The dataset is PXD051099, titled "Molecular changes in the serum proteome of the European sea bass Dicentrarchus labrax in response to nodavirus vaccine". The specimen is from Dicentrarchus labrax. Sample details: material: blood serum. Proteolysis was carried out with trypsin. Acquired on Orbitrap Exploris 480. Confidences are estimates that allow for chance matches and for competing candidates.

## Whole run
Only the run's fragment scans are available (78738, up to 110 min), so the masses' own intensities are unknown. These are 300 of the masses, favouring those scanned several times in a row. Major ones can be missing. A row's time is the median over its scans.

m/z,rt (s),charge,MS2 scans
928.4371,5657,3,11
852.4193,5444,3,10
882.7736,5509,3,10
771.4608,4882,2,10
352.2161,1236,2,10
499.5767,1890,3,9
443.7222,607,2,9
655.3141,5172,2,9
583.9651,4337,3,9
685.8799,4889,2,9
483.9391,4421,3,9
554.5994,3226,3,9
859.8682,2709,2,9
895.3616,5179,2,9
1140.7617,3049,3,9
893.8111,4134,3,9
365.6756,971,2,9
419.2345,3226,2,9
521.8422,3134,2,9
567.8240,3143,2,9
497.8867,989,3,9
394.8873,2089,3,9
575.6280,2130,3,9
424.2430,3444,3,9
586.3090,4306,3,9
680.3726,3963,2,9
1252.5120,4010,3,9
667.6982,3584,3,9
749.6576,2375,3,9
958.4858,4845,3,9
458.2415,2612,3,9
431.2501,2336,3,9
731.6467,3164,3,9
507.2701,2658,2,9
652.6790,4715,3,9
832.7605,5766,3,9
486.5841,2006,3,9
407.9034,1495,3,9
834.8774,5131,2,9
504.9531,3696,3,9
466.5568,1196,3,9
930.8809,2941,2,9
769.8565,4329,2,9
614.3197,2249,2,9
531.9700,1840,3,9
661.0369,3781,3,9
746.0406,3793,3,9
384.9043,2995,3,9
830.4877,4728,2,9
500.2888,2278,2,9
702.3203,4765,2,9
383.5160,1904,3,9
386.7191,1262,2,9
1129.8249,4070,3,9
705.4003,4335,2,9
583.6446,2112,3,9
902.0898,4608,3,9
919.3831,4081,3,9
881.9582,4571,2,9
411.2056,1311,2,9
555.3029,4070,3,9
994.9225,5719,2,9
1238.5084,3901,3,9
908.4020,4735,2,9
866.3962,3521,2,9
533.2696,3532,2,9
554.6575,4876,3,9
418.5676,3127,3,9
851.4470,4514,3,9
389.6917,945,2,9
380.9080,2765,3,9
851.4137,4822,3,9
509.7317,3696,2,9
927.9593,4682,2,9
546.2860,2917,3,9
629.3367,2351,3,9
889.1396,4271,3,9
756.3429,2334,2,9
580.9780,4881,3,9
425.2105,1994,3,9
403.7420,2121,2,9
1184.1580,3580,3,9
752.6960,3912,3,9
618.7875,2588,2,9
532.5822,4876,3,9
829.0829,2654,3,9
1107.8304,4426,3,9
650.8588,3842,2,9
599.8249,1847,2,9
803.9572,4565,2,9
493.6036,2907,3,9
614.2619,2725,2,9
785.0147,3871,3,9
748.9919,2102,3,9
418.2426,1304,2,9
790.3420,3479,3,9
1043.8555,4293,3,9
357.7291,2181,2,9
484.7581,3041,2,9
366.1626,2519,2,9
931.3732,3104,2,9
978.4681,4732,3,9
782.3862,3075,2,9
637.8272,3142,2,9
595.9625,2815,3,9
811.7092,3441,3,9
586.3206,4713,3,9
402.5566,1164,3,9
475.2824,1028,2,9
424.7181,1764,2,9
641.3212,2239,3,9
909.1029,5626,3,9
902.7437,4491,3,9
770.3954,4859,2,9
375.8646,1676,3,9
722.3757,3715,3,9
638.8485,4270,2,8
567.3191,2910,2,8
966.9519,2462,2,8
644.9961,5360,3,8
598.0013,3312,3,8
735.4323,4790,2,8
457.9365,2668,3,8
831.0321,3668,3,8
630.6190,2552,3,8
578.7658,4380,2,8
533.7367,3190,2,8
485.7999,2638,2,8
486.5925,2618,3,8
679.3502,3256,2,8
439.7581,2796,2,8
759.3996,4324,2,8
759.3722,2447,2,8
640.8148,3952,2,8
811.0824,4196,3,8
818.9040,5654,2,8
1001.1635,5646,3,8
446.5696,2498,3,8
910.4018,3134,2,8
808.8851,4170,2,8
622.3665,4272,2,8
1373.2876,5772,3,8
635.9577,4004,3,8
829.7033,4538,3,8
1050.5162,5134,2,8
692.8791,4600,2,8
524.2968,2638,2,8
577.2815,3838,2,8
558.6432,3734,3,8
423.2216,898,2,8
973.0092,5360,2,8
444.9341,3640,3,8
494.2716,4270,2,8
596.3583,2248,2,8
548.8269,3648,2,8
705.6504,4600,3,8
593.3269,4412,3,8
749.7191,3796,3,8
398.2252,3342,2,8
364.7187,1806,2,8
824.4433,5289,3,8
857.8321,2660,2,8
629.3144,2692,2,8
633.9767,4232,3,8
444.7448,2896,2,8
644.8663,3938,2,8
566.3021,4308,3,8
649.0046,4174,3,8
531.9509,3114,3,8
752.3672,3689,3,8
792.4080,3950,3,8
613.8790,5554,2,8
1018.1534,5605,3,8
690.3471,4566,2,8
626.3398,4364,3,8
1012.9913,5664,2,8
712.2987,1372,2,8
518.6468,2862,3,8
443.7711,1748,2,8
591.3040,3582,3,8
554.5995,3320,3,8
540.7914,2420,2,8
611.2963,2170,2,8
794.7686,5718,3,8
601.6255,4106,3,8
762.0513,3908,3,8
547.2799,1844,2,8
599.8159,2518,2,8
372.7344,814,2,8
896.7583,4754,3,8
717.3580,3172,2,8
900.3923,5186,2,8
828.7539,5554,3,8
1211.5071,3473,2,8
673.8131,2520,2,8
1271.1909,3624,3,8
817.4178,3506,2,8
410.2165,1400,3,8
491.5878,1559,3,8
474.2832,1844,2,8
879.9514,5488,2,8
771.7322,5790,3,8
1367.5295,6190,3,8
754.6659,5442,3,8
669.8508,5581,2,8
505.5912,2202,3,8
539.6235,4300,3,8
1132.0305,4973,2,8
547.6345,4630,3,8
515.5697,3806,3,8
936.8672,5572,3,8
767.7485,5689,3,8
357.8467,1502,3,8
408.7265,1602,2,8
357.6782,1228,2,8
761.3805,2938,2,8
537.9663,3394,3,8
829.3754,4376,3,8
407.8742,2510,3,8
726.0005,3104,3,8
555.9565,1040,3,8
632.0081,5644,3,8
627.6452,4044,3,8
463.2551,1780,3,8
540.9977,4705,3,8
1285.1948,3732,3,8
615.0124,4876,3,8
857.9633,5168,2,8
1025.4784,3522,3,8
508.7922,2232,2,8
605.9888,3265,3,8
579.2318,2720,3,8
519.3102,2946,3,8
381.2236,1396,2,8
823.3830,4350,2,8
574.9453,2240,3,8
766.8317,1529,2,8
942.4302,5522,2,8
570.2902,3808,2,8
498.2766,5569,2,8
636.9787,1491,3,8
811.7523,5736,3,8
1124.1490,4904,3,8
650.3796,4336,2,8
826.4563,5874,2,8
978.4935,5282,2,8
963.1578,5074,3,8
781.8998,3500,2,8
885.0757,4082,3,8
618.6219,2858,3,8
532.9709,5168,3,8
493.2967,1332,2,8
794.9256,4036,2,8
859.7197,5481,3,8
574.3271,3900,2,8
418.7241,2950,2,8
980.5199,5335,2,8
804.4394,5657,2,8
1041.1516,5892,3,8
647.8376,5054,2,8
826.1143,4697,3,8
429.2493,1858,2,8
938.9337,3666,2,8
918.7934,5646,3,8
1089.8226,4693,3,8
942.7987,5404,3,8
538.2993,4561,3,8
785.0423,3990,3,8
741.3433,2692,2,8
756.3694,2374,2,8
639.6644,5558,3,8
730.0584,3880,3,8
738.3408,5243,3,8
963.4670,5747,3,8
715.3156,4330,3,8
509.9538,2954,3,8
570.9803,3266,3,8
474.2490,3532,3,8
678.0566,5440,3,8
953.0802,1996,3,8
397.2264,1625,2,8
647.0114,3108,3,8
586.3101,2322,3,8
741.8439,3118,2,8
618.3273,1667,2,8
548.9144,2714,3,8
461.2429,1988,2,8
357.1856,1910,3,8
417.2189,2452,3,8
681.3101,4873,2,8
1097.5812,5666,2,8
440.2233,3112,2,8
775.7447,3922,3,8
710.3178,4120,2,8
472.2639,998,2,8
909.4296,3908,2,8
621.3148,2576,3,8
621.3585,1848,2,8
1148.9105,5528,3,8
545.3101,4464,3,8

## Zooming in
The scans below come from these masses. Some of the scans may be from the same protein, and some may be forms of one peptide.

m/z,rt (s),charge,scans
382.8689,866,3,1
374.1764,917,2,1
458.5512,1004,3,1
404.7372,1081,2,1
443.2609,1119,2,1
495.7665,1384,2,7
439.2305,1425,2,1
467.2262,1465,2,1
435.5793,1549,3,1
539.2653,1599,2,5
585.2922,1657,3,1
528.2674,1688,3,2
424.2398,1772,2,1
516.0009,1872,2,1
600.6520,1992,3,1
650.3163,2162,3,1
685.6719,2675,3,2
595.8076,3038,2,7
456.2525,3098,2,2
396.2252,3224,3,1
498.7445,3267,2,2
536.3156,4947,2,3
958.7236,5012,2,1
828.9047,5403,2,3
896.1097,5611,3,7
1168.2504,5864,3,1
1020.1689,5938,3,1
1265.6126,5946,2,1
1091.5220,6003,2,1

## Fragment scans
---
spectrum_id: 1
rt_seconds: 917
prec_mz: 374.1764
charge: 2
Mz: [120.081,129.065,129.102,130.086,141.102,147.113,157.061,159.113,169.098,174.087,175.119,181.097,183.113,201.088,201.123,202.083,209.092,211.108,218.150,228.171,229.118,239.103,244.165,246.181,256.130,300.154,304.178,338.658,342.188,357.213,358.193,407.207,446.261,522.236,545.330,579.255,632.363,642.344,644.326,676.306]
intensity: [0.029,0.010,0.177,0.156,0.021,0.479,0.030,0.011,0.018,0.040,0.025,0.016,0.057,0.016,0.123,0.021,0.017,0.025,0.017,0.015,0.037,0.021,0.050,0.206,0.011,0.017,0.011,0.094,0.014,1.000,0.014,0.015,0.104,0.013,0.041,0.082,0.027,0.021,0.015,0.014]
Peak labels: 141.102 = a2, 169.098 = b2, 175.119 = y1, 338.658 = y6^2, 407.207 = y3, 522.236 = y4, 579.255 = y5, 676.306 = y6
Possible sequences: {"APGDMTR": "90%"}
Protein: protein-glutamine gamma-glutamyltransferase (f13a1b, A0A8C4F060)

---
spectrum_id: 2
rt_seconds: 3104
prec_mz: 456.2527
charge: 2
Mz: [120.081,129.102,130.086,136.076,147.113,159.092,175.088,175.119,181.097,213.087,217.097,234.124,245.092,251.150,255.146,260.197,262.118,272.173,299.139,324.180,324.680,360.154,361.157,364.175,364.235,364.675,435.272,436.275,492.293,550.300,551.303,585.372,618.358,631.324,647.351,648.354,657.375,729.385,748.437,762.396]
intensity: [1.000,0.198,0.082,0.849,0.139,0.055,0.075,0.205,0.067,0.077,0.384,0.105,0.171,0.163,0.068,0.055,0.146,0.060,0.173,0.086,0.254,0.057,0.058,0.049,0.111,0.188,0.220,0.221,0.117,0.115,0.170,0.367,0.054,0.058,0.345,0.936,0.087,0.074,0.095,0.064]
Peak labels: 136.076 = Imm-Y, 175.119 = y1, 255.146 = y2-17, 272.173 = y2, 299.139 = a2, 585.372 = y5, 748.437 = y6
Possible sequences: {"YYSLIPR": "99%"}
Protein: protein-glutamine gamma-glutamyltransferase (f13a1b, A0A8C4F060)

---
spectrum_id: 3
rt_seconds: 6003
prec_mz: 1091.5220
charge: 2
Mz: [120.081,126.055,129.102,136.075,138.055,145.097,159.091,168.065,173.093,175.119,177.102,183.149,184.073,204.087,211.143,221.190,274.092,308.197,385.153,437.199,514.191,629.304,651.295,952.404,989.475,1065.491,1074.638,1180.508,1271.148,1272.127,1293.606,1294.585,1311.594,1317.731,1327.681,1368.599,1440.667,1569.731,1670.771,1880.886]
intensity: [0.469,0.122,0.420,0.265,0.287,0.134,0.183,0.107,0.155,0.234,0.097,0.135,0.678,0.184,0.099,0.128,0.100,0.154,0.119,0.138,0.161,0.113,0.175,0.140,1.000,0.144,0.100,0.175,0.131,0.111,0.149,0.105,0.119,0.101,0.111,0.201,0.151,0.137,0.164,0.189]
Peak labels: 120.081 = Imm-F, 159.091 = Imm-W, 175.119 = y1, 177.102 = a2, 183.149 = int. PL-28, 211.143 = int. PL, 308.197 = int. PPL, 437.199 = y3, 651.295 = y5, 952.404 = y7, 989.475 = y16^2, 1065.491 = y8, 1180.508 = y9, 1293.606 = y10, 1440.667 = y11, 1569.731 = y12, 1670.771 = y13, 1880.886 = y15
Possible sequences: {"GFPPLTEFLDIWDVDMMR": "99%"}
Protein: protein-glutamine gamma-glutamyltransferase (f13a1b, A0A8C4F060)

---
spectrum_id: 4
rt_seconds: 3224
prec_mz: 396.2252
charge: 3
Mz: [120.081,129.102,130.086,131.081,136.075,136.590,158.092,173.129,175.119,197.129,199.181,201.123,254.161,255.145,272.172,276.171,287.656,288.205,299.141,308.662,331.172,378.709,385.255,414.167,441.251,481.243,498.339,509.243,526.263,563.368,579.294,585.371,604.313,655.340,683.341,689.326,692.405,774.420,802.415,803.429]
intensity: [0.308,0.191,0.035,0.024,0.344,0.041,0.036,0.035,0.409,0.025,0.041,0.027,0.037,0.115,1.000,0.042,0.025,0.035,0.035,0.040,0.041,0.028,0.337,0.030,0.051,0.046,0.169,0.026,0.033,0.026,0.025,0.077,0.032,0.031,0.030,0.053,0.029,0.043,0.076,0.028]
Relative to scan 2, this peptide measures about 275.16 Da heavier. The peaks in common include that scan's y1, y2 and y5.
Peak labels: 120.081 = Imm-F, 136.075 = Imm-Y, 136.590 = y2^2, 158.092 = y1-17, 173.129 = int. SL-28, 175.119 = y1, 201.123 = int. SL, 254.161 = y2-18, 255.145 = y2-17, 272.172 = y2, 276.171 = b2, 385.255 = y3, 414.167 = int. YYS, 498.339 = y4, 585.371 = y5, 689.326 = b5, 774.420 = a6, 802.415 = b6
Possible sequences: {"FKYYSLIPR": "98%"}
Protein: protein-glutamine gamma-glutamyltransferase (f13a1b, A0A8C4F060)

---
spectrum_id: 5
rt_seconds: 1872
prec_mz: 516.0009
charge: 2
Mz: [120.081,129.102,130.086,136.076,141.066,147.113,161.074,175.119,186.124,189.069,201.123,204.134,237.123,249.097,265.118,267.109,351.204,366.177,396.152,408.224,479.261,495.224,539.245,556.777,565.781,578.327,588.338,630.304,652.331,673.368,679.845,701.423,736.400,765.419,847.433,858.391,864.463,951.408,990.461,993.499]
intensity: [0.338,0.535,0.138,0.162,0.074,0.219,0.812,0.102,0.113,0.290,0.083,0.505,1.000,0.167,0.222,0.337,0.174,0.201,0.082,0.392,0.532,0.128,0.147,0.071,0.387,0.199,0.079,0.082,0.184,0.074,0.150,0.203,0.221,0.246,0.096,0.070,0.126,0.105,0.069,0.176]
Peak labels: none
Possible sequences: no confident match
Several fragments fit a peptide of similar m/z: GMVEHEQGTVAGFGK [z=3] - 147.113 = y1, 189.069 = b2, 204.134 = y2, 351.204 = y3, 408.224 = y4, 479.261 = y5, 578.327 = y6, 736.400 = y8, 864.463 = y9, 993.499 = y10

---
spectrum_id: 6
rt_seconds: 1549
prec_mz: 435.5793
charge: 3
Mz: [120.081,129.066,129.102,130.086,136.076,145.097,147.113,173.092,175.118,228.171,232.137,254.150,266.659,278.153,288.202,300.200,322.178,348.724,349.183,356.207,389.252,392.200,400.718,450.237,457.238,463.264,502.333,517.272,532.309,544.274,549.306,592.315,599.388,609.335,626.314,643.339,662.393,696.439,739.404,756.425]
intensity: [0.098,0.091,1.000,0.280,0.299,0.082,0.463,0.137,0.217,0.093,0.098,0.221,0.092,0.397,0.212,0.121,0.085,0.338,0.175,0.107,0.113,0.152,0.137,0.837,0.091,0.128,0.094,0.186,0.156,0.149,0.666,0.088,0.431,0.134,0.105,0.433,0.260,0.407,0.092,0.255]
Peak labels: 129.102 = y1-18, 130.086 = y1-17, 145.097 = int. TA-28, 147.113 = y1, 173.092 = int. TA, 228.171 = b2, 278.153 = y2, 322.178 = b6^2, 450.237 = y4, 549.306 = y5, 626.314 = b6-17, 643.339 = b6, 662.393 = y6, 739.404 = b7-17, 756.425 = b7
Possible sequences: {"VKETGQIVTAMK": "99%"}
Protein: protein-glutamine gamma-glutamyltransferase (f13a1b, A0A8C4F060)

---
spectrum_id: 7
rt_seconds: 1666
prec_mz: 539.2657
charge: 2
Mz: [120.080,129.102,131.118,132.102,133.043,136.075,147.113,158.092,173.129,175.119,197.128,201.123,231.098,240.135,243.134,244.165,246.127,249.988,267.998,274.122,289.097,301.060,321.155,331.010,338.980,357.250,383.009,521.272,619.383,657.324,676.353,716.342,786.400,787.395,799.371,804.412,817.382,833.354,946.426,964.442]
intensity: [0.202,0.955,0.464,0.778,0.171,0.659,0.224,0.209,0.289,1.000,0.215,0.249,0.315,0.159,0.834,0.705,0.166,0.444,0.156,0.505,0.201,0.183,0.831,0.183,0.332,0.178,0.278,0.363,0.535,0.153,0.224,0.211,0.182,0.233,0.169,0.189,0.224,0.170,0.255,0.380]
Peak labels: 132.102 = y1, 133.043 = Imm-C(cam), 243.134 = y2-18, 246.127 = a2, 274.122 = b2, 676.353 = y6, 716.342 = b6, 786.400 = y7-18, 787.395 = y7-17, 799.371 = b7-18, 804.412 = y7, 817.382 = b7, 946.426 = b8, 964.442 = y8
Possible sequences: {"IC(+57.02)QKDATEL": "99%"}
Protein: C-type lectin domain-containing protein (LOC127366840, A0A8C4DX03)

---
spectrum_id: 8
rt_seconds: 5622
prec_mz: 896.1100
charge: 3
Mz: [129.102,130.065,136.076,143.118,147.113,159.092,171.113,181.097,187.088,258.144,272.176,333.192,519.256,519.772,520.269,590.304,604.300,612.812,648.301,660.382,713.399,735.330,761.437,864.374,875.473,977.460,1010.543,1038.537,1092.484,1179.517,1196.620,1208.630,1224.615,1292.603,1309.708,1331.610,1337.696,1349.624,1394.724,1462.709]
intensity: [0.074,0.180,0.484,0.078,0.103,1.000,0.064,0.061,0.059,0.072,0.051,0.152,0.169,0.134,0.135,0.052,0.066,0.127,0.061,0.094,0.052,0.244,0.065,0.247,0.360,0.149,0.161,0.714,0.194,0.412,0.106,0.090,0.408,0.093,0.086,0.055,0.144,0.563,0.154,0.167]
Peak labels: 129.102 = y1-18, 136.076 = Imm-Y, 143.118 = int. IG-28, 147.113 = y1, 159.092 = Imm-W, 171.113 = int. IG, 258.144 = int. GLS, 333.192 = y2, 519.256 = y4, 519.772 = b9^2, 520.269 = b9^2 isotope, 604.300 = b10-17^2, 612.812 = b10^2, 648.301 = y5, 660.382 = b6, 735.330 = y6, 761.437 = b7, 864.374 = y7, 875.473 = b8, 977.460 = y8, 1010.543 = a9, 1038.537 = b9, 1092.484 = y9, 1179.517 = y10, 1196.620 = a10, 1224.615 = b10, 1292.603 = y11, 1309.708 = a11, 1331.610 = y12-18, 1337.696 = b11, 1349.624 = y12, 1394.724 = b12, 1462.709 = y13
Possible sequences: {"RIGGLYTNYWIGLSDIESEGEWK": "99%"}
Protein: C-type lectin domain-containing protein (LOC127366840, A0A8C4DX03)

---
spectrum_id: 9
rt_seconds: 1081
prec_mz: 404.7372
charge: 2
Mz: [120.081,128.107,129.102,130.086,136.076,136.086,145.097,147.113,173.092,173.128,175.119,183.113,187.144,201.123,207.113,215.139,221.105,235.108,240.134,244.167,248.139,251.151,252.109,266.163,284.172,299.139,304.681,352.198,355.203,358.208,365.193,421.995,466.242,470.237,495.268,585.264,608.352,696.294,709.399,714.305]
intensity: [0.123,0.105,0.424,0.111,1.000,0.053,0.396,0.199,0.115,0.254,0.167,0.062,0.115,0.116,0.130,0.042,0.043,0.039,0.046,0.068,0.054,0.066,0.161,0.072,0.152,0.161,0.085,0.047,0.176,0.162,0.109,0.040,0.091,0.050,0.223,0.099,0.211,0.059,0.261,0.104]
Peak labels: 129.102 = y1-18, 130.086 = y1-17, 147.113 = y1, 173.128 = a2, 183.113 = b2-18, 201.123 = b2, 244.167 = y2, 248.139 = y4^2, 304.681 = y5^2, 352.198 = int. TLH, 355.203 = y6^2, 358.208 = y3, 365.193 = int. LHN, 466.242 = int. TLHN, 495.268 = y4, 608.352 = y5, 709.399 = y6
Possible sequences: {"VTLHNPK": "99%"}
Protein: protein-glutamine gamma-glutamyltransferase (f13a1b, A0A8C4F060)

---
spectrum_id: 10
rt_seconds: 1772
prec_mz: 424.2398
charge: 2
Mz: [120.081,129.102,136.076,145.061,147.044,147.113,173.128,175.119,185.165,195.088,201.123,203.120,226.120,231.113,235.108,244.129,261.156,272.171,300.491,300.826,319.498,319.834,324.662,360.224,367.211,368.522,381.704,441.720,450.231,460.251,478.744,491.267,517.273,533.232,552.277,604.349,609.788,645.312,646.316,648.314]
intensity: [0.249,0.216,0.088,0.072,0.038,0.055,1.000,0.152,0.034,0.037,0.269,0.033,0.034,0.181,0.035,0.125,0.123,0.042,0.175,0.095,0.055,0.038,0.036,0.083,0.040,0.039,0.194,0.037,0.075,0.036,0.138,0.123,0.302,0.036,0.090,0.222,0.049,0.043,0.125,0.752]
Peak labels: 129.102 = y1-18, 145.061 = b2, 147.113 = y1, 226.120 = b3-18, 244.129 = b3, 261.156 = y2, 360.224 = y3, 491.267 = y4, 604.349 = y5
Possible sequences: {"SGVLMVNK": "99%"}
Protein: Immunoglobulin domain-containing protein (LOC127362741, A0A8P4G9F5)

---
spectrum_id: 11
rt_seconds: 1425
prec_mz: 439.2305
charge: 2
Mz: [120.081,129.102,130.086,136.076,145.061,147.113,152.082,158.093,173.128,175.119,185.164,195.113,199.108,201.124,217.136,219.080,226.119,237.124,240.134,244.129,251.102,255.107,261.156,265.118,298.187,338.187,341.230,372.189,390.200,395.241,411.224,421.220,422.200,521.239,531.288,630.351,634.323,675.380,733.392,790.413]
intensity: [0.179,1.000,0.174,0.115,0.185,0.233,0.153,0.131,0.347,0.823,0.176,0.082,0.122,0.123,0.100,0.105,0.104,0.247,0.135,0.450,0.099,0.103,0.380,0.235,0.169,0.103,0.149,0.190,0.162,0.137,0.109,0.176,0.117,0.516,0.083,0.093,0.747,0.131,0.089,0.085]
Peak labels: 129.102 = y1-18, 130.086 = y1-17, 145.061 = b2, 147.113 = y1, 226.119 = b3-18, 244.129 = b3, 261.156 = y2, 372.189 = y3-18, 390.200 = y3, 521.239 = y4, 634.323 = y5, 733.392 = y6, 790.413 = y7
Possible sequences: {"SGVLMENK": "90%"}
Protein: Immunoglobulin domain-containing protein (LOC127362741, A0A8P4G9F5)

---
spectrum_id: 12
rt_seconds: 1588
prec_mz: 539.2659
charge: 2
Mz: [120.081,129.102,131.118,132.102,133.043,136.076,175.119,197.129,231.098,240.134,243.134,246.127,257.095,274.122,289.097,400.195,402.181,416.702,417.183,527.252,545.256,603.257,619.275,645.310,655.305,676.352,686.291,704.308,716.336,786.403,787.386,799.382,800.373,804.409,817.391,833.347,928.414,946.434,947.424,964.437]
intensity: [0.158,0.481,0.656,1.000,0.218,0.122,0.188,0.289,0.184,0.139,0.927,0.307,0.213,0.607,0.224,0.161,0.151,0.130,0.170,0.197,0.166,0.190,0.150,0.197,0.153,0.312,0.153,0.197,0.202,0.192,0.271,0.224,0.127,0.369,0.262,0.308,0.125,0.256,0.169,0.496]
Same precursor as scan 7. Recurring here: scan 7's b2, b6, b7, b8, y1, y6, y7 and y8.
Peak labels: 132.102 = y1, 133.043 = Imm-C(cam), 231.098 = int. TE, 243.134 = y2-18, 246.127 = a2, 274.122 = b2, 289.097 = int. C(+57.02)Q, 400.195 = b7-18^2, 402.181 = b3, 645.310 = b5, 676.352 = y6, 716.336 = b6, 786.403 = y7-18, 787.386 = y7-17, 799.382 = b7-18, 800.373 = b7-17, 804.409 = y7, 817.391 = b7, 928.414 = b8-18, 946.434 = b8, 947.424 = y8-17, 964.437 = y8
Possible sequences: {"IC(+57.02)QKDATEL": "99%"}
Protein: C-type lectin domain-containing protein (LOC127366840, A0A8C4DX03)

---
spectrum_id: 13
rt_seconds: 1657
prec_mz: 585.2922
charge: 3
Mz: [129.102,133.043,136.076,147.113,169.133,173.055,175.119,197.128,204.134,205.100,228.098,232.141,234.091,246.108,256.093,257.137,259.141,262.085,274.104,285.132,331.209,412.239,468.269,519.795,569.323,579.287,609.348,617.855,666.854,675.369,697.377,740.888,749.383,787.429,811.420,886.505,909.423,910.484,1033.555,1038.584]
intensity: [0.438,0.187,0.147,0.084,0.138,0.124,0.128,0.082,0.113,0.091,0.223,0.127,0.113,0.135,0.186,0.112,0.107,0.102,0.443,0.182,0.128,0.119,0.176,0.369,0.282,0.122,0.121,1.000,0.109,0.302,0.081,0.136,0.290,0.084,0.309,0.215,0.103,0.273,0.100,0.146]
Peak labels: 169.133 = int. PV-28, 173.055 = b2, 175.119 = y1, 197.128 = int. PV, 232.141 = y2, 246.108 = a3, 256.093 = b3-18, 274.104 = b3, 331.209 = y3, 468.269 = y4, 519.795 = y9^2, 569.323 = y5, 579.287 = prec-18^3, 609.348 = y11-17^2, 617.855 = y11^2, 666.854 = y12-17^2, 675.369 = y12^2, 697.377 = y6, 740.888 = y13^2, 811.420 = y7, 910.484 = y8, 1038.584 = y9
Possible sequences: {"DGTMDPVKVNQTHVGR": "99%"}
Protein: protein-glutamine gamma-glutamyltransferase (f13a1b, A0A8C4F060)

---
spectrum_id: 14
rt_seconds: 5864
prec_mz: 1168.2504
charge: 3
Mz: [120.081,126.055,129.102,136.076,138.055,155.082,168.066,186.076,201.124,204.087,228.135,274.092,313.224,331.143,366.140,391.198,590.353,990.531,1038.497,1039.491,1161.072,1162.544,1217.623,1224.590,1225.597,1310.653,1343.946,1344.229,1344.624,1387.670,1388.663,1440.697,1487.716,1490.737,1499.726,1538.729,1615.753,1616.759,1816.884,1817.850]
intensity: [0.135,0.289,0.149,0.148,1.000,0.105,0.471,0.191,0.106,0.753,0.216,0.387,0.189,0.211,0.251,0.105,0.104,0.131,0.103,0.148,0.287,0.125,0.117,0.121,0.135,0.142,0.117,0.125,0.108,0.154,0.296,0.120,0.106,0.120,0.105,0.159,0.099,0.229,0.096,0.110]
Peak labels: 129.102 = y1-18, 136.076 = Imm-Y, 228.135 = b3, 590.353 = y5, 990.531 = y8, 1161.072 = y20^2, 1217.623 = y21^2, 1310.653 = y22^2, 1440.697 = y24-17^2, 1499.726 = y25^2
Possible sequences: {"IGGLYTNYWIGLSDIESEGEWKWVDKSDLK via the M+1 peak": "90%"}
Protein: C-type lectin domain-containing protein (LOC127366840, A0A8C4DX03)

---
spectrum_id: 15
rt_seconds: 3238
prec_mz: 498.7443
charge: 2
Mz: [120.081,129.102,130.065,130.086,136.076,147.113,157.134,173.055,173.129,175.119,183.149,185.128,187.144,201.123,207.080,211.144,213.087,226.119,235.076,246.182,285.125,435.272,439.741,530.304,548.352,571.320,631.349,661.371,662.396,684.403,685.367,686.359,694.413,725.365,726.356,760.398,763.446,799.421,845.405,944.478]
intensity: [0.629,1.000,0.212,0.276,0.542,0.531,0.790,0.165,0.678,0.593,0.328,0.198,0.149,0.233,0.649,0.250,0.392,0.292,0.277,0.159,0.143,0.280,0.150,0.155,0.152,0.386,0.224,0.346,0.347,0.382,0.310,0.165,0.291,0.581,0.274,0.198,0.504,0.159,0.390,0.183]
Peak labels: none
Possible sequences: no reliable match

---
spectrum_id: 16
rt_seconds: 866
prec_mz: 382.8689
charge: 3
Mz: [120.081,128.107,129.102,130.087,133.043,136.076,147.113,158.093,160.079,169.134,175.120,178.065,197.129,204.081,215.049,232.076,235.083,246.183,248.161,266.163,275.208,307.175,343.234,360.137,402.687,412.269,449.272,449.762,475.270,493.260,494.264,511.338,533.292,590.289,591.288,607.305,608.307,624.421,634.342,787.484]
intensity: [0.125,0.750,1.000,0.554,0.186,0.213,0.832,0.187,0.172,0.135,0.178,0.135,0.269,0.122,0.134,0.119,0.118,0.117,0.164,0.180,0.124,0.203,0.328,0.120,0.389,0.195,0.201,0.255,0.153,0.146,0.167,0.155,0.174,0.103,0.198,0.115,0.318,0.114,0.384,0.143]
Peak labels: 129.102 = y1-18, 130.087 = y1-17, 147.113 = y1, 246.183 = y2, 343.234 = y3, 402.687 = b7^2
Possible sequences: {"RKDGTMDPVK": "90%"}
Protein: protein-glutamine gamma-glutamyltransferase (f13a1b, A0A8C4F060)
Looks chimeric with: AC(+57.02)QYIVHKK [z=3] - 232.076 = b2, 275.208 = y2, 412.269 = y3, 511.338 = y4, 624.421 = y5, 787.484 = y6

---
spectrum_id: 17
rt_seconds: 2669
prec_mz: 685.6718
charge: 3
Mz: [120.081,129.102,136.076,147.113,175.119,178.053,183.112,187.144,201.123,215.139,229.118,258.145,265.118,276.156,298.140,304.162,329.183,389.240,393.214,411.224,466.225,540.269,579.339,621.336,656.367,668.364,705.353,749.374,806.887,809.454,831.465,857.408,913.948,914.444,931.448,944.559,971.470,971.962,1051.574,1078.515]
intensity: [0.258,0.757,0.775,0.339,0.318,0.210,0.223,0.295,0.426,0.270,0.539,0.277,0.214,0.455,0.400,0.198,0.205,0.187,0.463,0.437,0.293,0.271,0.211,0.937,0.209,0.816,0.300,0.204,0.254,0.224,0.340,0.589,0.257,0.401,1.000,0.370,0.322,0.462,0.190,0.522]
Peak labels: 120.081 = Imm-F, 136.076 = Imm-Y, 175.119 = y1, 187.144 = int. IT-28, 201.123 = a2, 215.139 = int. IT, 229.118 = b2, 258.145 = int. KE, 304.162 = y2, 466.225 = y8^2, 540.269 = b5-18, 705.353 = y6, 749.374 = y12^2, 806.887 = y13^2, 857.408 = y14^2, 913.948 = y15^2, 914.444 = y15^2 isotope, 931.448 = y8, 971.470 = y16^2, 1078.515 = y9
Possible sequences: {"LDITDQYKFPEGSKEER": "99%"}
Protein: protein-glutamine gamma-glutamyltransferase (f13a1b, A0A8C4F060)

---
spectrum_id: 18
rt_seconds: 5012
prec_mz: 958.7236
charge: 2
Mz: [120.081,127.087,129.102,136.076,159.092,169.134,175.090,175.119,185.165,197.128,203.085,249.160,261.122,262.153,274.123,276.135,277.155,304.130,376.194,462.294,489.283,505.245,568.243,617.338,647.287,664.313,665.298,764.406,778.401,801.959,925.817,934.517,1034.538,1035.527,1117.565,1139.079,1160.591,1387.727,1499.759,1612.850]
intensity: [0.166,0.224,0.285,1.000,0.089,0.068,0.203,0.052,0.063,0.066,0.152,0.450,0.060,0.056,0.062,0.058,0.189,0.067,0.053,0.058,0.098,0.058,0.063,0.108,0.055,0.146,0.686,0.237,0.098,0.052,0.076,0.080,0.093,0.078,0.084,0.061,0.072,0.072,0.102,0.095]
Peak labels: none
Possible sequences: unassigned

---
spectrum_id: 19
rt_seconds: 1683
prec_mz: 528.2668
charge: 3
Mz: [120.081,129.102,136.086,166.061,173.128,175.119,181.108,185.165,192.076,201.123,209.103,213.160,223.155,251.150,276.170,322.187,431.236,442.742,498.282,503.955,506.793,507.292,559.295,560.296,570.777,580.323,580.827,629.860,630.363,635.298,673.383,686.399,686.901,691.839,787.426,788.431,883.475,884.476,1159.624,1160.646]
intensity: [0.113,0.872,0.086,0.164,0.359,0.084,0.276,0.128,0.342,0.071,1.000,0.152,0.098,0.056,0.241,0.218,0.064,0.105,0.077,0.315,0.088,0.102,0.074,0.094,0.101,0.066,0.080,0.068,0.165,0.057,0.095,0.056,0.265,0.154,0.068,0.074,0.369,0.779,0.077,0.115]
Peak labels: 173.128 = a2, 175.119 = y1, 201.123 = b2, 570.777 = y9^2, 635.298 = y10^2, 691.839 = y11^2
Possible sequences: {"TVLEKAEEYGC(+57.02)KR": "90%"}
Protein: protein-glutamine gamma-glutamyltransferase (f13a1b, A0A8C4F060)
Looks chimeric with: AHIVFKPNLQQQR [z=3] - 209.103 = b2, 322.187 = b3, 431.236 = y3, 559.295 = y4, 883.475 = y7

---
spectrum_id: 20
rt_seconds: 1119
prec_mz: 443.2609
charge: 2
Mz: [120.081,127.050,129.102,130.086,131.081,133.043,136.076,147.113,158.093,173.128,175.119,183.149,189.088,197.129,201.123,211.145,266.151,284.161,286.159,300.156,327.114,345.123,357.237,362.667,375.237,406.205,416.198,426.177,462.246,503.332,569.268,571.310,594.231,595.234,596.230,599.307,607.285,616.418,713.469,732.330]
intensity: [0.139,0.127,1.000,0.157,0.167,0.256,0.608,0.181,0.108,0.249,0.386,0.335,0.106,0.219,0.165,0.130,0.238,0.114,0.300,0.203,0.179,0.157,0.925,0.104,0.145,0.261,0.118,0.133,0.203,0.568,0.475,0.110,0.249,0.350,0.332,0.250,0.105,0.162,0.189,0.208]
Peak labels: 158.093 = y1-17, 175.119 = y1, 357.237 = y6^2, 375.237 = y3, 503.332 = y4, 616.418 = y5, 713.469 = y6
Possible sequences: {"GDPIKVTR": "99%"}
Protein: protein-glutamine gamma-glutamyltransferase (f13a1b, A0A8C4F060)
Looks chimeric with: RFGTHYYSSGR [z=3] - 406.205 = y4, 462.246 = b4, 569.268 = y5, 599.307 = b5, 732.330 = y6

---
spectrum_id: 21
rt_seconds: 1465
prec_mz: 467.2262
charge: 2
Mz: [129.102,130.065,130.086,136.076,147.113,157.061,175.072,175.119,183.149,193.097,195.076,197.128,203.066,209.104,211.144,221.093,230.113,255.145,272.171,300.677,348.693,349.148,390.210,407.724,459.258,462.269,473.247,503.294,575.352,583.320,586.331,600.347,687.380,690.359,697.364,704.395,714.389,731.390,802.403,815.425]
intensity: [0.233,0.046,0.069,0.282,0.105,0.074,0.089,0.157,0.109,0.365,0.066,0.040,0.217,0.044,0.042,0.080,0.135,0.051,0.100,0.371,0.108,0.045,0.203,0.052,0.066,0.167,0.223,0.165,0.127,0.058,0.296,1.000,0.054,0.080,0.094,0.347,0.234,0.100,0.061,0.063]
Peak labels: 175.072 = a2, 175.119 = y1, 203.066 = b2, 300.677 = y5^2, 390.210 = y3, 503.294 = y4, 583.320 = y5-17, 600.347 = y5, 731.390 = y6
Possible sequences: {"SDMPITNR": "99%"}
Protein: protein-glutamine gamma-glutamyltransferase (f13a1b, A0A8C4F060)
Looks chimeric with: GYQLSNPR [z=2] - 221.093 = b2, 272.171 = y2, 349.148 = b3, 473.247 = y4, 586.331 = y5, 714.389 = y6

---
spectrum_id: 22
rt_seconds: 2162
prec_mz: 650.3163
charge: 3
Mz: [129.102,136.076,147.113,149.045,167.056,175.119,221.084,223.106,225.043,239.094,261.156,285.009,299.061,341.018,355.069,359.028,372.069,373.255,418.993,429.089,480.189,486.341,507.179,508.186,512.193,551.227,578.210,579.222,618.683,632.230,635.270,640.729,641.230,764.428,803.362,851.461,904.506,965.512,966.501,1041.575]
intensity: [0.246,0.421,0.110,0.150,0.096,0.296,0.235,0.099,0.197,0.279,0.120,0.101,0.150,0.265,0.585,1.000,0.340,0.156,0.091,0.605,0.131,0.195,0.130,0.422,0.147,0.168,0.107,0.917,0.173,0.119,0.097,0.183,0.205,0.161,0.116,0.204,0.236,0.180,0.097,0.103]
Peak labels: 136.076 = Imm-Y, 175.119 = y1, 373.255 = y3, 486.341 = y4, 635.270 = b5, 764.428 = y6, 803.362 = b7-18, 851.461 = y7, 965.512 = y8
Possible sequences: {"MQHHTVSYNSDYLVVR": "90%"}
Protein: protein-glutamine gamma-glutamyltransferase (f13a1b, A0A8C4F060)

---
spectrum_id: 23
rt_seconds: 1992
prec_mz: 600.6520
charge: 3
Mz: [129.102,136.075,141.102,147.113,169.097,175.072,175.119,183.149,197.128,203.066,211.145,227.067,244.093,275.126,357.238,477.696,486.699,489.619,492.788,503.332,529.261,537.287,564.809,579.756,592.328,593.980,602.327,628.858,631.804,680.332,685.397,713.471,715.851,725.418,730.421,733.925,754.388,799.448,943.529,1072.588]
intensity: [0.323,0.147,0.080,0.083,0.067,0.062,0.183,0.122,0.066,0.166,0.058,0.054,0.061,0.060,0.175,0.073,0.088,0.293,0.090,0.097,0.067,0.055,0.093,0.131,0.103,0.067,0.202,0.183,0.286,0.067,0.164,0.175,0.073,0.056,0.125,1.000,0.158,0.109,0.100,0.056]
Compared with scan 21, this peptide measures about 866.50 Da heavier. The peaks in common include scan 21's b2 and y1. Shifted by that mass, divided by the ion's charge: scan 21's y5^2 to 733.925 (y13^2 here).
Peak labels: 175.072 = a2, 175.119 = y1, 183.149 = int. PI-28, 203.066 = b2, 211.145 = int. PI, 357.238 = y6^2, 489.619 = y13^3, 503.332 = y4, 628.858 = y11^2, 685.397 = y12^2, 713.471 = y6, 725.418 = y13-17^2, 733.925 = y13^2, 754.388 = b14-17^2, 799.448 = y14^2
Possible sequences: {"SDMPITNRGDPIKVTR": "90%"}
Protein: protein-glutamine gamma-glutamyltransferase (f13a1b, A0A8C4F060)

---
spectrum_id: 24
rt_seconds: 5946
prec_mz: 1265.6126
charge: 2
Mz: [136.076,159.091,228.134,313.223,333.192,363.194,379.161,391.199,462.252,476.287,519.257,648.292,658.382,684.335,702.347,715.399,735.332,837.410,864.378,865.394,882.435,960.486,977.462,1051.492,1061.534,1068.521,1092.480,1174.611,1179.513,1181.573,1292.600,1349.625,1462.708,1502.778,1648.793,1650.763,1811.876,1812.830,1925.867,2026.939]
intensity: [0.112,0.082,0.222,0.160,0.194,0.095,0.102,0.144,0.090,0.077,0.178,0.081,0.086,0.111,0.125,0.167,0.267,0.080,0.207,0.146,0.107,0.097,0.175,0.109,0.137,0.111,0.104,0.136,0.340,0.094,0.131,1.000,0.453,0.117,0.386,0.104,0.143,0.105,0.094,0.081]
Relative to scan 8, the neutral mass is about 156.10 Da lighter. Shared peaks include that scan's y6, y7, y8, y9, y10, y11, y12 and y13. Shifted by that mass: that scan's b9 to 882.435 (b8 here), b10 to 1068.521 (b9 here).
Peak labels: 136.076 = Imm-Y, 159.091 = Imm-W, 228.134 = b3, 333.192 = y2, 379.161 = int. YTN, 391.199 = int. GGLY, 519.257 = y4, 648.292 = y5, 702.347 = b7-17, 735.332 = y6, 864.378 = y7, 882.435 = b8, 977.462 = y8, 1051.492 = b9-17, 1068.521 = b9, 1092.480 = y9, 1179.513 = y10, 1292.600 = y11, 1349.625 = y12, 1462.708 = y13, 1648.793 = y14, 1811.876 = y15, 1925.867 = y16, 2026.939 = y17
Possible sequences: {"IGGLYTNYWIGLSDIESEGEWK": "98%"}
Protein: C-type lectin domain-containing protein (LOC127366840, A0A8C4DX03)

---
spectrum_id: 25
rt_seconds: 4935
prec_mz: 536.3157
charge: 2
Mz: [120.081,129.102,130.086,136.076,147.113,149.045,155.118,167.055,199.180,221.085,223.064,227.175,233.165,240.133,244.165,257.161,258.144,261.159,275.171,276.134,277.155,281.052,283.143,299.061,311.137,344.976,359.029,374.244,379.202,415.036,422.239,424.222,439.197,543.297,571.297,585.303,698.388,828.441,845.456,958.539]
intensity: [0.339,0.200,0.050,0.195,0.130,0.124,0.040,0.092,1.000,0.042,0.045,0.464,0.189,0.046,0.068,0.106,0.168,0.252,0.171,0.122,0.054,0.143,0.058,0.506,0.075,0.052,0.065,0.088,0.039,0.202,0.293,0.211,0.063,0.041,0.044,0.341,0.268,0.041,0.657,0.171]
Peak labels: 120.081 = Imm-F, 129.102 = y1-18, 130.086 = y1-17, 136.076 = Imm-Y, 147.113 = y1, 199.180 = a2, 227.175 = b2, 233.165 = int. LF-28, 257.161 = y2-18, 258.144 = y2-17, 261.159 = int. LF, 275.171 = y2, 276.134 = int. FQ, 277.155 = int. LY, 283.143 = int. YF-28, 311.137 = int. YF, 374.244 = b3, 422.239 = y3, 424.222 = int. FLY, 439.197 = int. YFQ, 585.303 = y4, 698.388 = y5, 845.456 = y6, 958.539 = y7
Possible sequences: {"ILFLYFQK": "99%"}
Protein: Immunoglobulin domain-containing protein (LOC127362741, A0A8P4G9F5)

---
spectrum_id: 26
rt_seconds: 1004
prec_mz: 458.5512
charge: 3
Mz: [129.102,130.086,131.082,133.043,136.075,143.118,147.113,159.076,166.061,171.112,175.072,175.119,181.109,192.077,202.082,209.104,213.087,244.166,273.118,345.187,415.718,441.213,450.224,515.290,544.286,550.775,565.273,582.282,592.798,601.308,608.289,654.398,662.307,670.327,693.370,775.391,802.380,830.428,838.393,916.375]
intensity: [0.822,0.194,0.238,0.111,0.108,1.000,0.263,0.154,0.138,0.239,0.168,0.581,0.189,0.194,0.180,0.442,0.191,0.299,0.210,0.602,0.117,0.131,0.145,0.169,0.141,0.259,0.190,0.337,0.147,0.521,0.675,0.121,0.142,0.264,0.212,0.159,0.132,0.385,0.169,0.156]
Peak labels: 131.082 = a2, 159.076 = b2, 175.119 = y1, 345.187 = y3, 515.290 = y5, 550.775 = y11^2, 608.289 = y12^2, 916.375 = b10
Possible sequences: {"GTDGRAGEDGIP(+15.99)GR": "40%"}
Protein: Complement C1q subcomponent subunit C (C1QC, E6ZGC8), if the peptide is right

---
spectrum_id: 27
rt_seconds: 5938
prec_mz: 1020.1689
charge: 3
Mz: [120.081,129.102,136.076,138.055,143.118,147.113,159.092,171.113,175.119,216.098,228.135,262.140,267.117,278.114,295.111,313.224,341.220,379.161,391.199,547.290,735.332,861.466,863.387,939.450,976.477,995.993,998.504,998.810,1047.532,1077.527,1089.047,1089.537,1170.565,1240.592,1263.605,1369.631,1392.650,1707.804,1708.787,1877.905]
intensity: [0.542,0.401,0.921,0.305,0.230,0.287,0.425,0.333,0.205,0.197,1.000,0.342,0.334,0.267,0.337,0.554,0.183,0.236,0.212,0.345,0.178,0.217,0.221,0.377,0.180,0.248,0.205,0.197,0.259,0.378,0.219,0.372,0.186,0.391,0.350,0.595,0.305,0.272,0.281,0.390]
Against scan 24, this peptide measures about 528.27 Da heavier. Shared peaks include scan 24's b3. Moved by the same mass: that scan's y2 to 861.466 (y6 here), y4 to 1047.532 (y8 here), y6 to 1263.605 (y10 here), y7 to 1392.650 (y11 here), y10 to 1707.804 (y14 here).
Peak labels: 129.102 = y1-18, 136.076 = Imm-Y, 143.118 = a2, 147.113 = y1, 159.092 = Imm-W, 171.113 = b2, 216.098 = int. TN, 228.135 = b3, 262.140 = y2, 278.114 = int. NY, 313.224 = a4, 341.220 = b4, 379.161 = int. YTN, 391.199 = int. GGLY, 547.290 = y4, 861.466 = y6, 939.450 = y16^2, 995.993 = y17^2, 1047.532 = y8, 1089.047 = y18^2, 1170.565 = y19^2, 1263.605 = y10, 1392.650 = y11, 1707.804 = y14, 1877.905 = y16
Possible sequences: {"IGGLYTNYWIGLSDIESEGEWKWVDK": "99%"}
Protein: C-type lectin domain-containing protein (LOC127366840, A0A8C4DX03)
Looks chimeric with: MYYNVEYTIQETTC(+57.02)PK [z=2] - 295.111 = b2, 735.332 = y6, 976.477 = y8, 1077.527 = y9, 1240.592 = y10, 1369.631 = y11

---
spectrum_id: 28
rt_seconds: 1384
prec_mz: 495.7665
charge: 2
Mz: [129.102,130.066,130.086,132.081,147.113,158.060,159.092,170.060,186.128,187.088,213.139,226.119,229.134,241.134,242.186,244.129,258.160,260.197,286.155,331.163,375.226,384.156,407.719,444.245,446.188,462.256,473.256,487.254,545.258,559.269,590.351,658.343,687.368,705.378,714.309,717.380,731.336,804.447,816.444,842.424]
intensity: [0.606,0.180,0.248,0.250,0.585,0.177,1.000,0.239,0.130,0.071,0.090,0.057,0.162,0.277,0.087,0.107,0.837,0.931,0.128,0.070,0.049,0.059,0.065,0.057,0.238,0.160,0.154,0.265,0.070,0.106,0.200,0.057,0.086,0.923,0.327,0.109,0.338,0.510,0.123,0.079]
Peak labels: 129.102 = y1-18, 130.086 = y1-17, 147.113 = y1, 159.092 = Imm-W, 242.186 = y2-18, 244.129 = int. DK, 258.160 = a2, 260.197 = y2, 286.155 = b2, 331.163 = int. DKS, 375.226 = y3, 444.245 = y4-18, 446.188 = int. DKSD, 462.256 = y4, 487.254 = prec-17^2, 590.351 = y5, 687.368 = y6-18, 705.378 = y6, 714.309 = b6-17, 731.336 = b6, 804.447 = y7
Possible sequences: {"WVDKSDLK": "99%"}
Protein: C-type lectin domain-containing protein (LOC127366840, A0A8C4DX03)

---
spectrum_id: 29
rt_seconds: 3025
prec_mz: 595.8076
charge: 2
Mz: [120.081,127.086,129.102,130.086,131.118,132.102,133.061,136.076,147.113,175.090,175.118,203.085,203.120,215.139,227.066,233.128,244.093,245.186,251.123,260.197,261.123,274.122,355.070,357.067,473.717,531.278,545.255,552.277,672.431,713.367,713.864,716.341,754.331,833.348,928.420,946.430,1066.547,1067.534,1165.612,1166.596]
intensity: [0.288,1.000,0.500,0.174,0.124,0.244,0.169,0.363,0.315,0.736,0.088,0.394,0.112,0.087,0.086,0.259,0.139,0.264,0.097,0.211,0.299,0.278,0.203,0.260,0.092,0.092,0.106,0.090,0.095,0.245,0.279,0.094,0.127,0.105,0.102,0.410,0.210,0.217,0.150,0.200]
Relative to scan 12, the neutral mass is about 113.08 Da heavier. The peaks in common include scan 12's b2, b6, b8 and y1.
Peak labels: 132.102 = y1, 245.186 = y2, 274.122 = b2, 473.717 = b8^2, 716.341 = b6, 928.420 = b8-18, 946.430 = b8
Possible sequences: {"IC(+57.02)QKDATELL": "90%"}
Protein: C-type lectin domain-containing protein (LOC127366840, A0A8C4DX03)

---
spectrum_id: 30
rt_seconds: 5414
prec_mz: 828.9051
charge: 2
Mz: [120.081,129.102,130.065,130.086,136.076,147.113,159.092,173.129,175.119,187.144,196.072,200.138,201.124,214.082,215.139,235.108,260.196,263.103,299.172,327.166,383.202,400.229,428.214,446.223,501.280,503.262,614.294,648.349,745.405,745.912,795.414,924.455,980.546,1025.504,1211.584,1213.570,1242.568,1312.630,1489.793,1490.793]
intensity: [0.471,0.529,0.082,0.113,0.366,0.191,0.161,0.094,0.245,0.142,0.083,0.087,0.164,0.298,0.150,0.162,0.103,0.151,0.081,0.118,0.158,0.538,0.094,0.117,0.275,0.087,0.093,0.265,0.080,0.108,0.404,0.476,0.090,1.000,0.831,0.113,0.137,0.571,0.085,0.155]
Peak labels: 120.081 = Imm-F, 159.092 = Imm-W, 173.129 = int. SL-28, 175.119 = y1, 187.144 = int. LT-28, 201.124 = int. SL, 214.082 = b3-18, 215.139 = int. LT, 327.166 = b4-18, 383.202 = y3-17, 400.229 = y3, 428.214 = b5-18, 446.223 = b5, 501.280 = y4, 614.294 = b6-18, 648.349 = y5, 795.414 = y6, 924.455 = y7, 1025.504 = y8, 1211.584 = y9, 1312.630 = y10
Possible sequences: {"GSSLTWTEFFTPQR": "99%"}
Protein: protein-glutamine gamma-glutamyltransferase (f13a1b, A0A8C4F060)

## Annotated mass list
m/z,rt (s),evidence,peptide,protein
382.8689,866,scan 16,RKDGTMDPVK,f13a1b
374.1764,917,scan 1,APGDMTR,f13a1b
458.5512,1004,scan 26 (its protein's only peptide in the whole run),GTDGRAGEDGIP(+15.99)GR (only a guess),"C1QC, if the peptide is right (rests on one peptide)"
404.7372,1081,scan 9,VTLHNPK,f13a1b
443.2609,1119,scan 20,GDPIKVTR,f13a1b
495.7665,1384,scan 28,WVDKSDLK,C-type lectin domain-containing protein (A0A8C4DX03)
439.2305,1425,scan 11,SGVLMENK,Immunoglobulin domain-containing protein (A0A8P4G9F5)
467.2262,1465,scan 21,SDMPITNR,f13a1b
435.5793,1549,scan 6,VKETGQIVTAMK,f13a1b
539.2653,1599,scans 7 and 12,IC(+57.02)QKDATEL,C-type lectin domain-containing protein (A0A8C4DX03)
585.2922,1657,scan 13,DGTMDPVKVNQTHVGR,f13a1b
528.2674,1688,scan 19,TVLEKAEEYGC(+57.02)KR,f13a1b
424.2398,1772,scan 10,SGVLMVNK,Immunoglobulin domain-containing protein (A0A8P4G9F5)
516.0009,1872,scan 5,not assigned,-
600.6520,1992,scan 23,SDMPITNRGDPIKVTR,f13a1b
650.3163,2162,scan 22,MQHHTVSYNSDYLVVR,f13a1b
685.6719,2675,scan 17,LDITDQYKFPEGSKEER,f13a1b
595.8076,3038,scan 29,IC(+57.02)QKDATELL,C-type lectin domain-containing protein (A0A8C4DX03)
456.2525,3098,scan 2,YYSLIPR,f13a1b
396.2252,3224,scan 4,FKYYSLIPR,f13a1b
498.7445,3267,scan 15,not assigned,-
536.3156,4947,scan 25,ILFLYFQK,Immunoglobulin domain-containing protein (A0A8P4G9F5)
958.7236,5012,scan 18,not assigned,-
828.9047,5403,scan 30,GSSLTWTEFFTPQR,f13a1b
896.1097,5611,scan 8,RIGGLYTNYWIGLSDIESEGEWK,C-type lectin domain-containing protein (A0A8C4DX03)
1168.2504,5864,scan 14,IGGLYTNYWIGLSDIESEGEWKWVDKSDLK via the M+1 peak,C-type lectin domain-containing protein (A0A8C4DX03)
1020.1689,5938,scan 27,IGGLYTNYWIGLSDIESEGEWKWVDK,C-type lectin domain-containing protein (A0A8C4DX03)
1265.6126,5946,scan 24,IGGLYTNYWIGLSDIESEGEWK,C-type lectin domain-containing protein (A0A8C4DX03)
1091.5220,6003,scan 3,GFPPLTEFLDIWDVDMMR,f13a1b

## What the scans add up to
- Scans 1, 2, 3, 4, 6, 9, 13, 16, 17, 19, 20, 21, 22, 23 and 30: 15 peptides of protein-glutamine gamma-glutamyltransferase (f13a1b, A0A8C4F060). These scans cover residues 57-74, 82-97, 264-279, 464-481, 487-523, 627-638, 640-646 and 692-714 of its 742 residues.
- Scans 7, 8, 12, 14, 24, 27, 28 and 29: 7 peptides of C-type lectin domain-containing protein (LOC127366840, A0A8C4DX03). These scans cover residues 129-159 and 205-214 of its 214 residues.
- Scans 10, 11 and 25: 3 peptides of Immunoglobulin domain-containing protein (LOC127362741, A0A8P4G9F5). These scans cover residues 121-128, 183-190 and 290-297 of its 317 residues.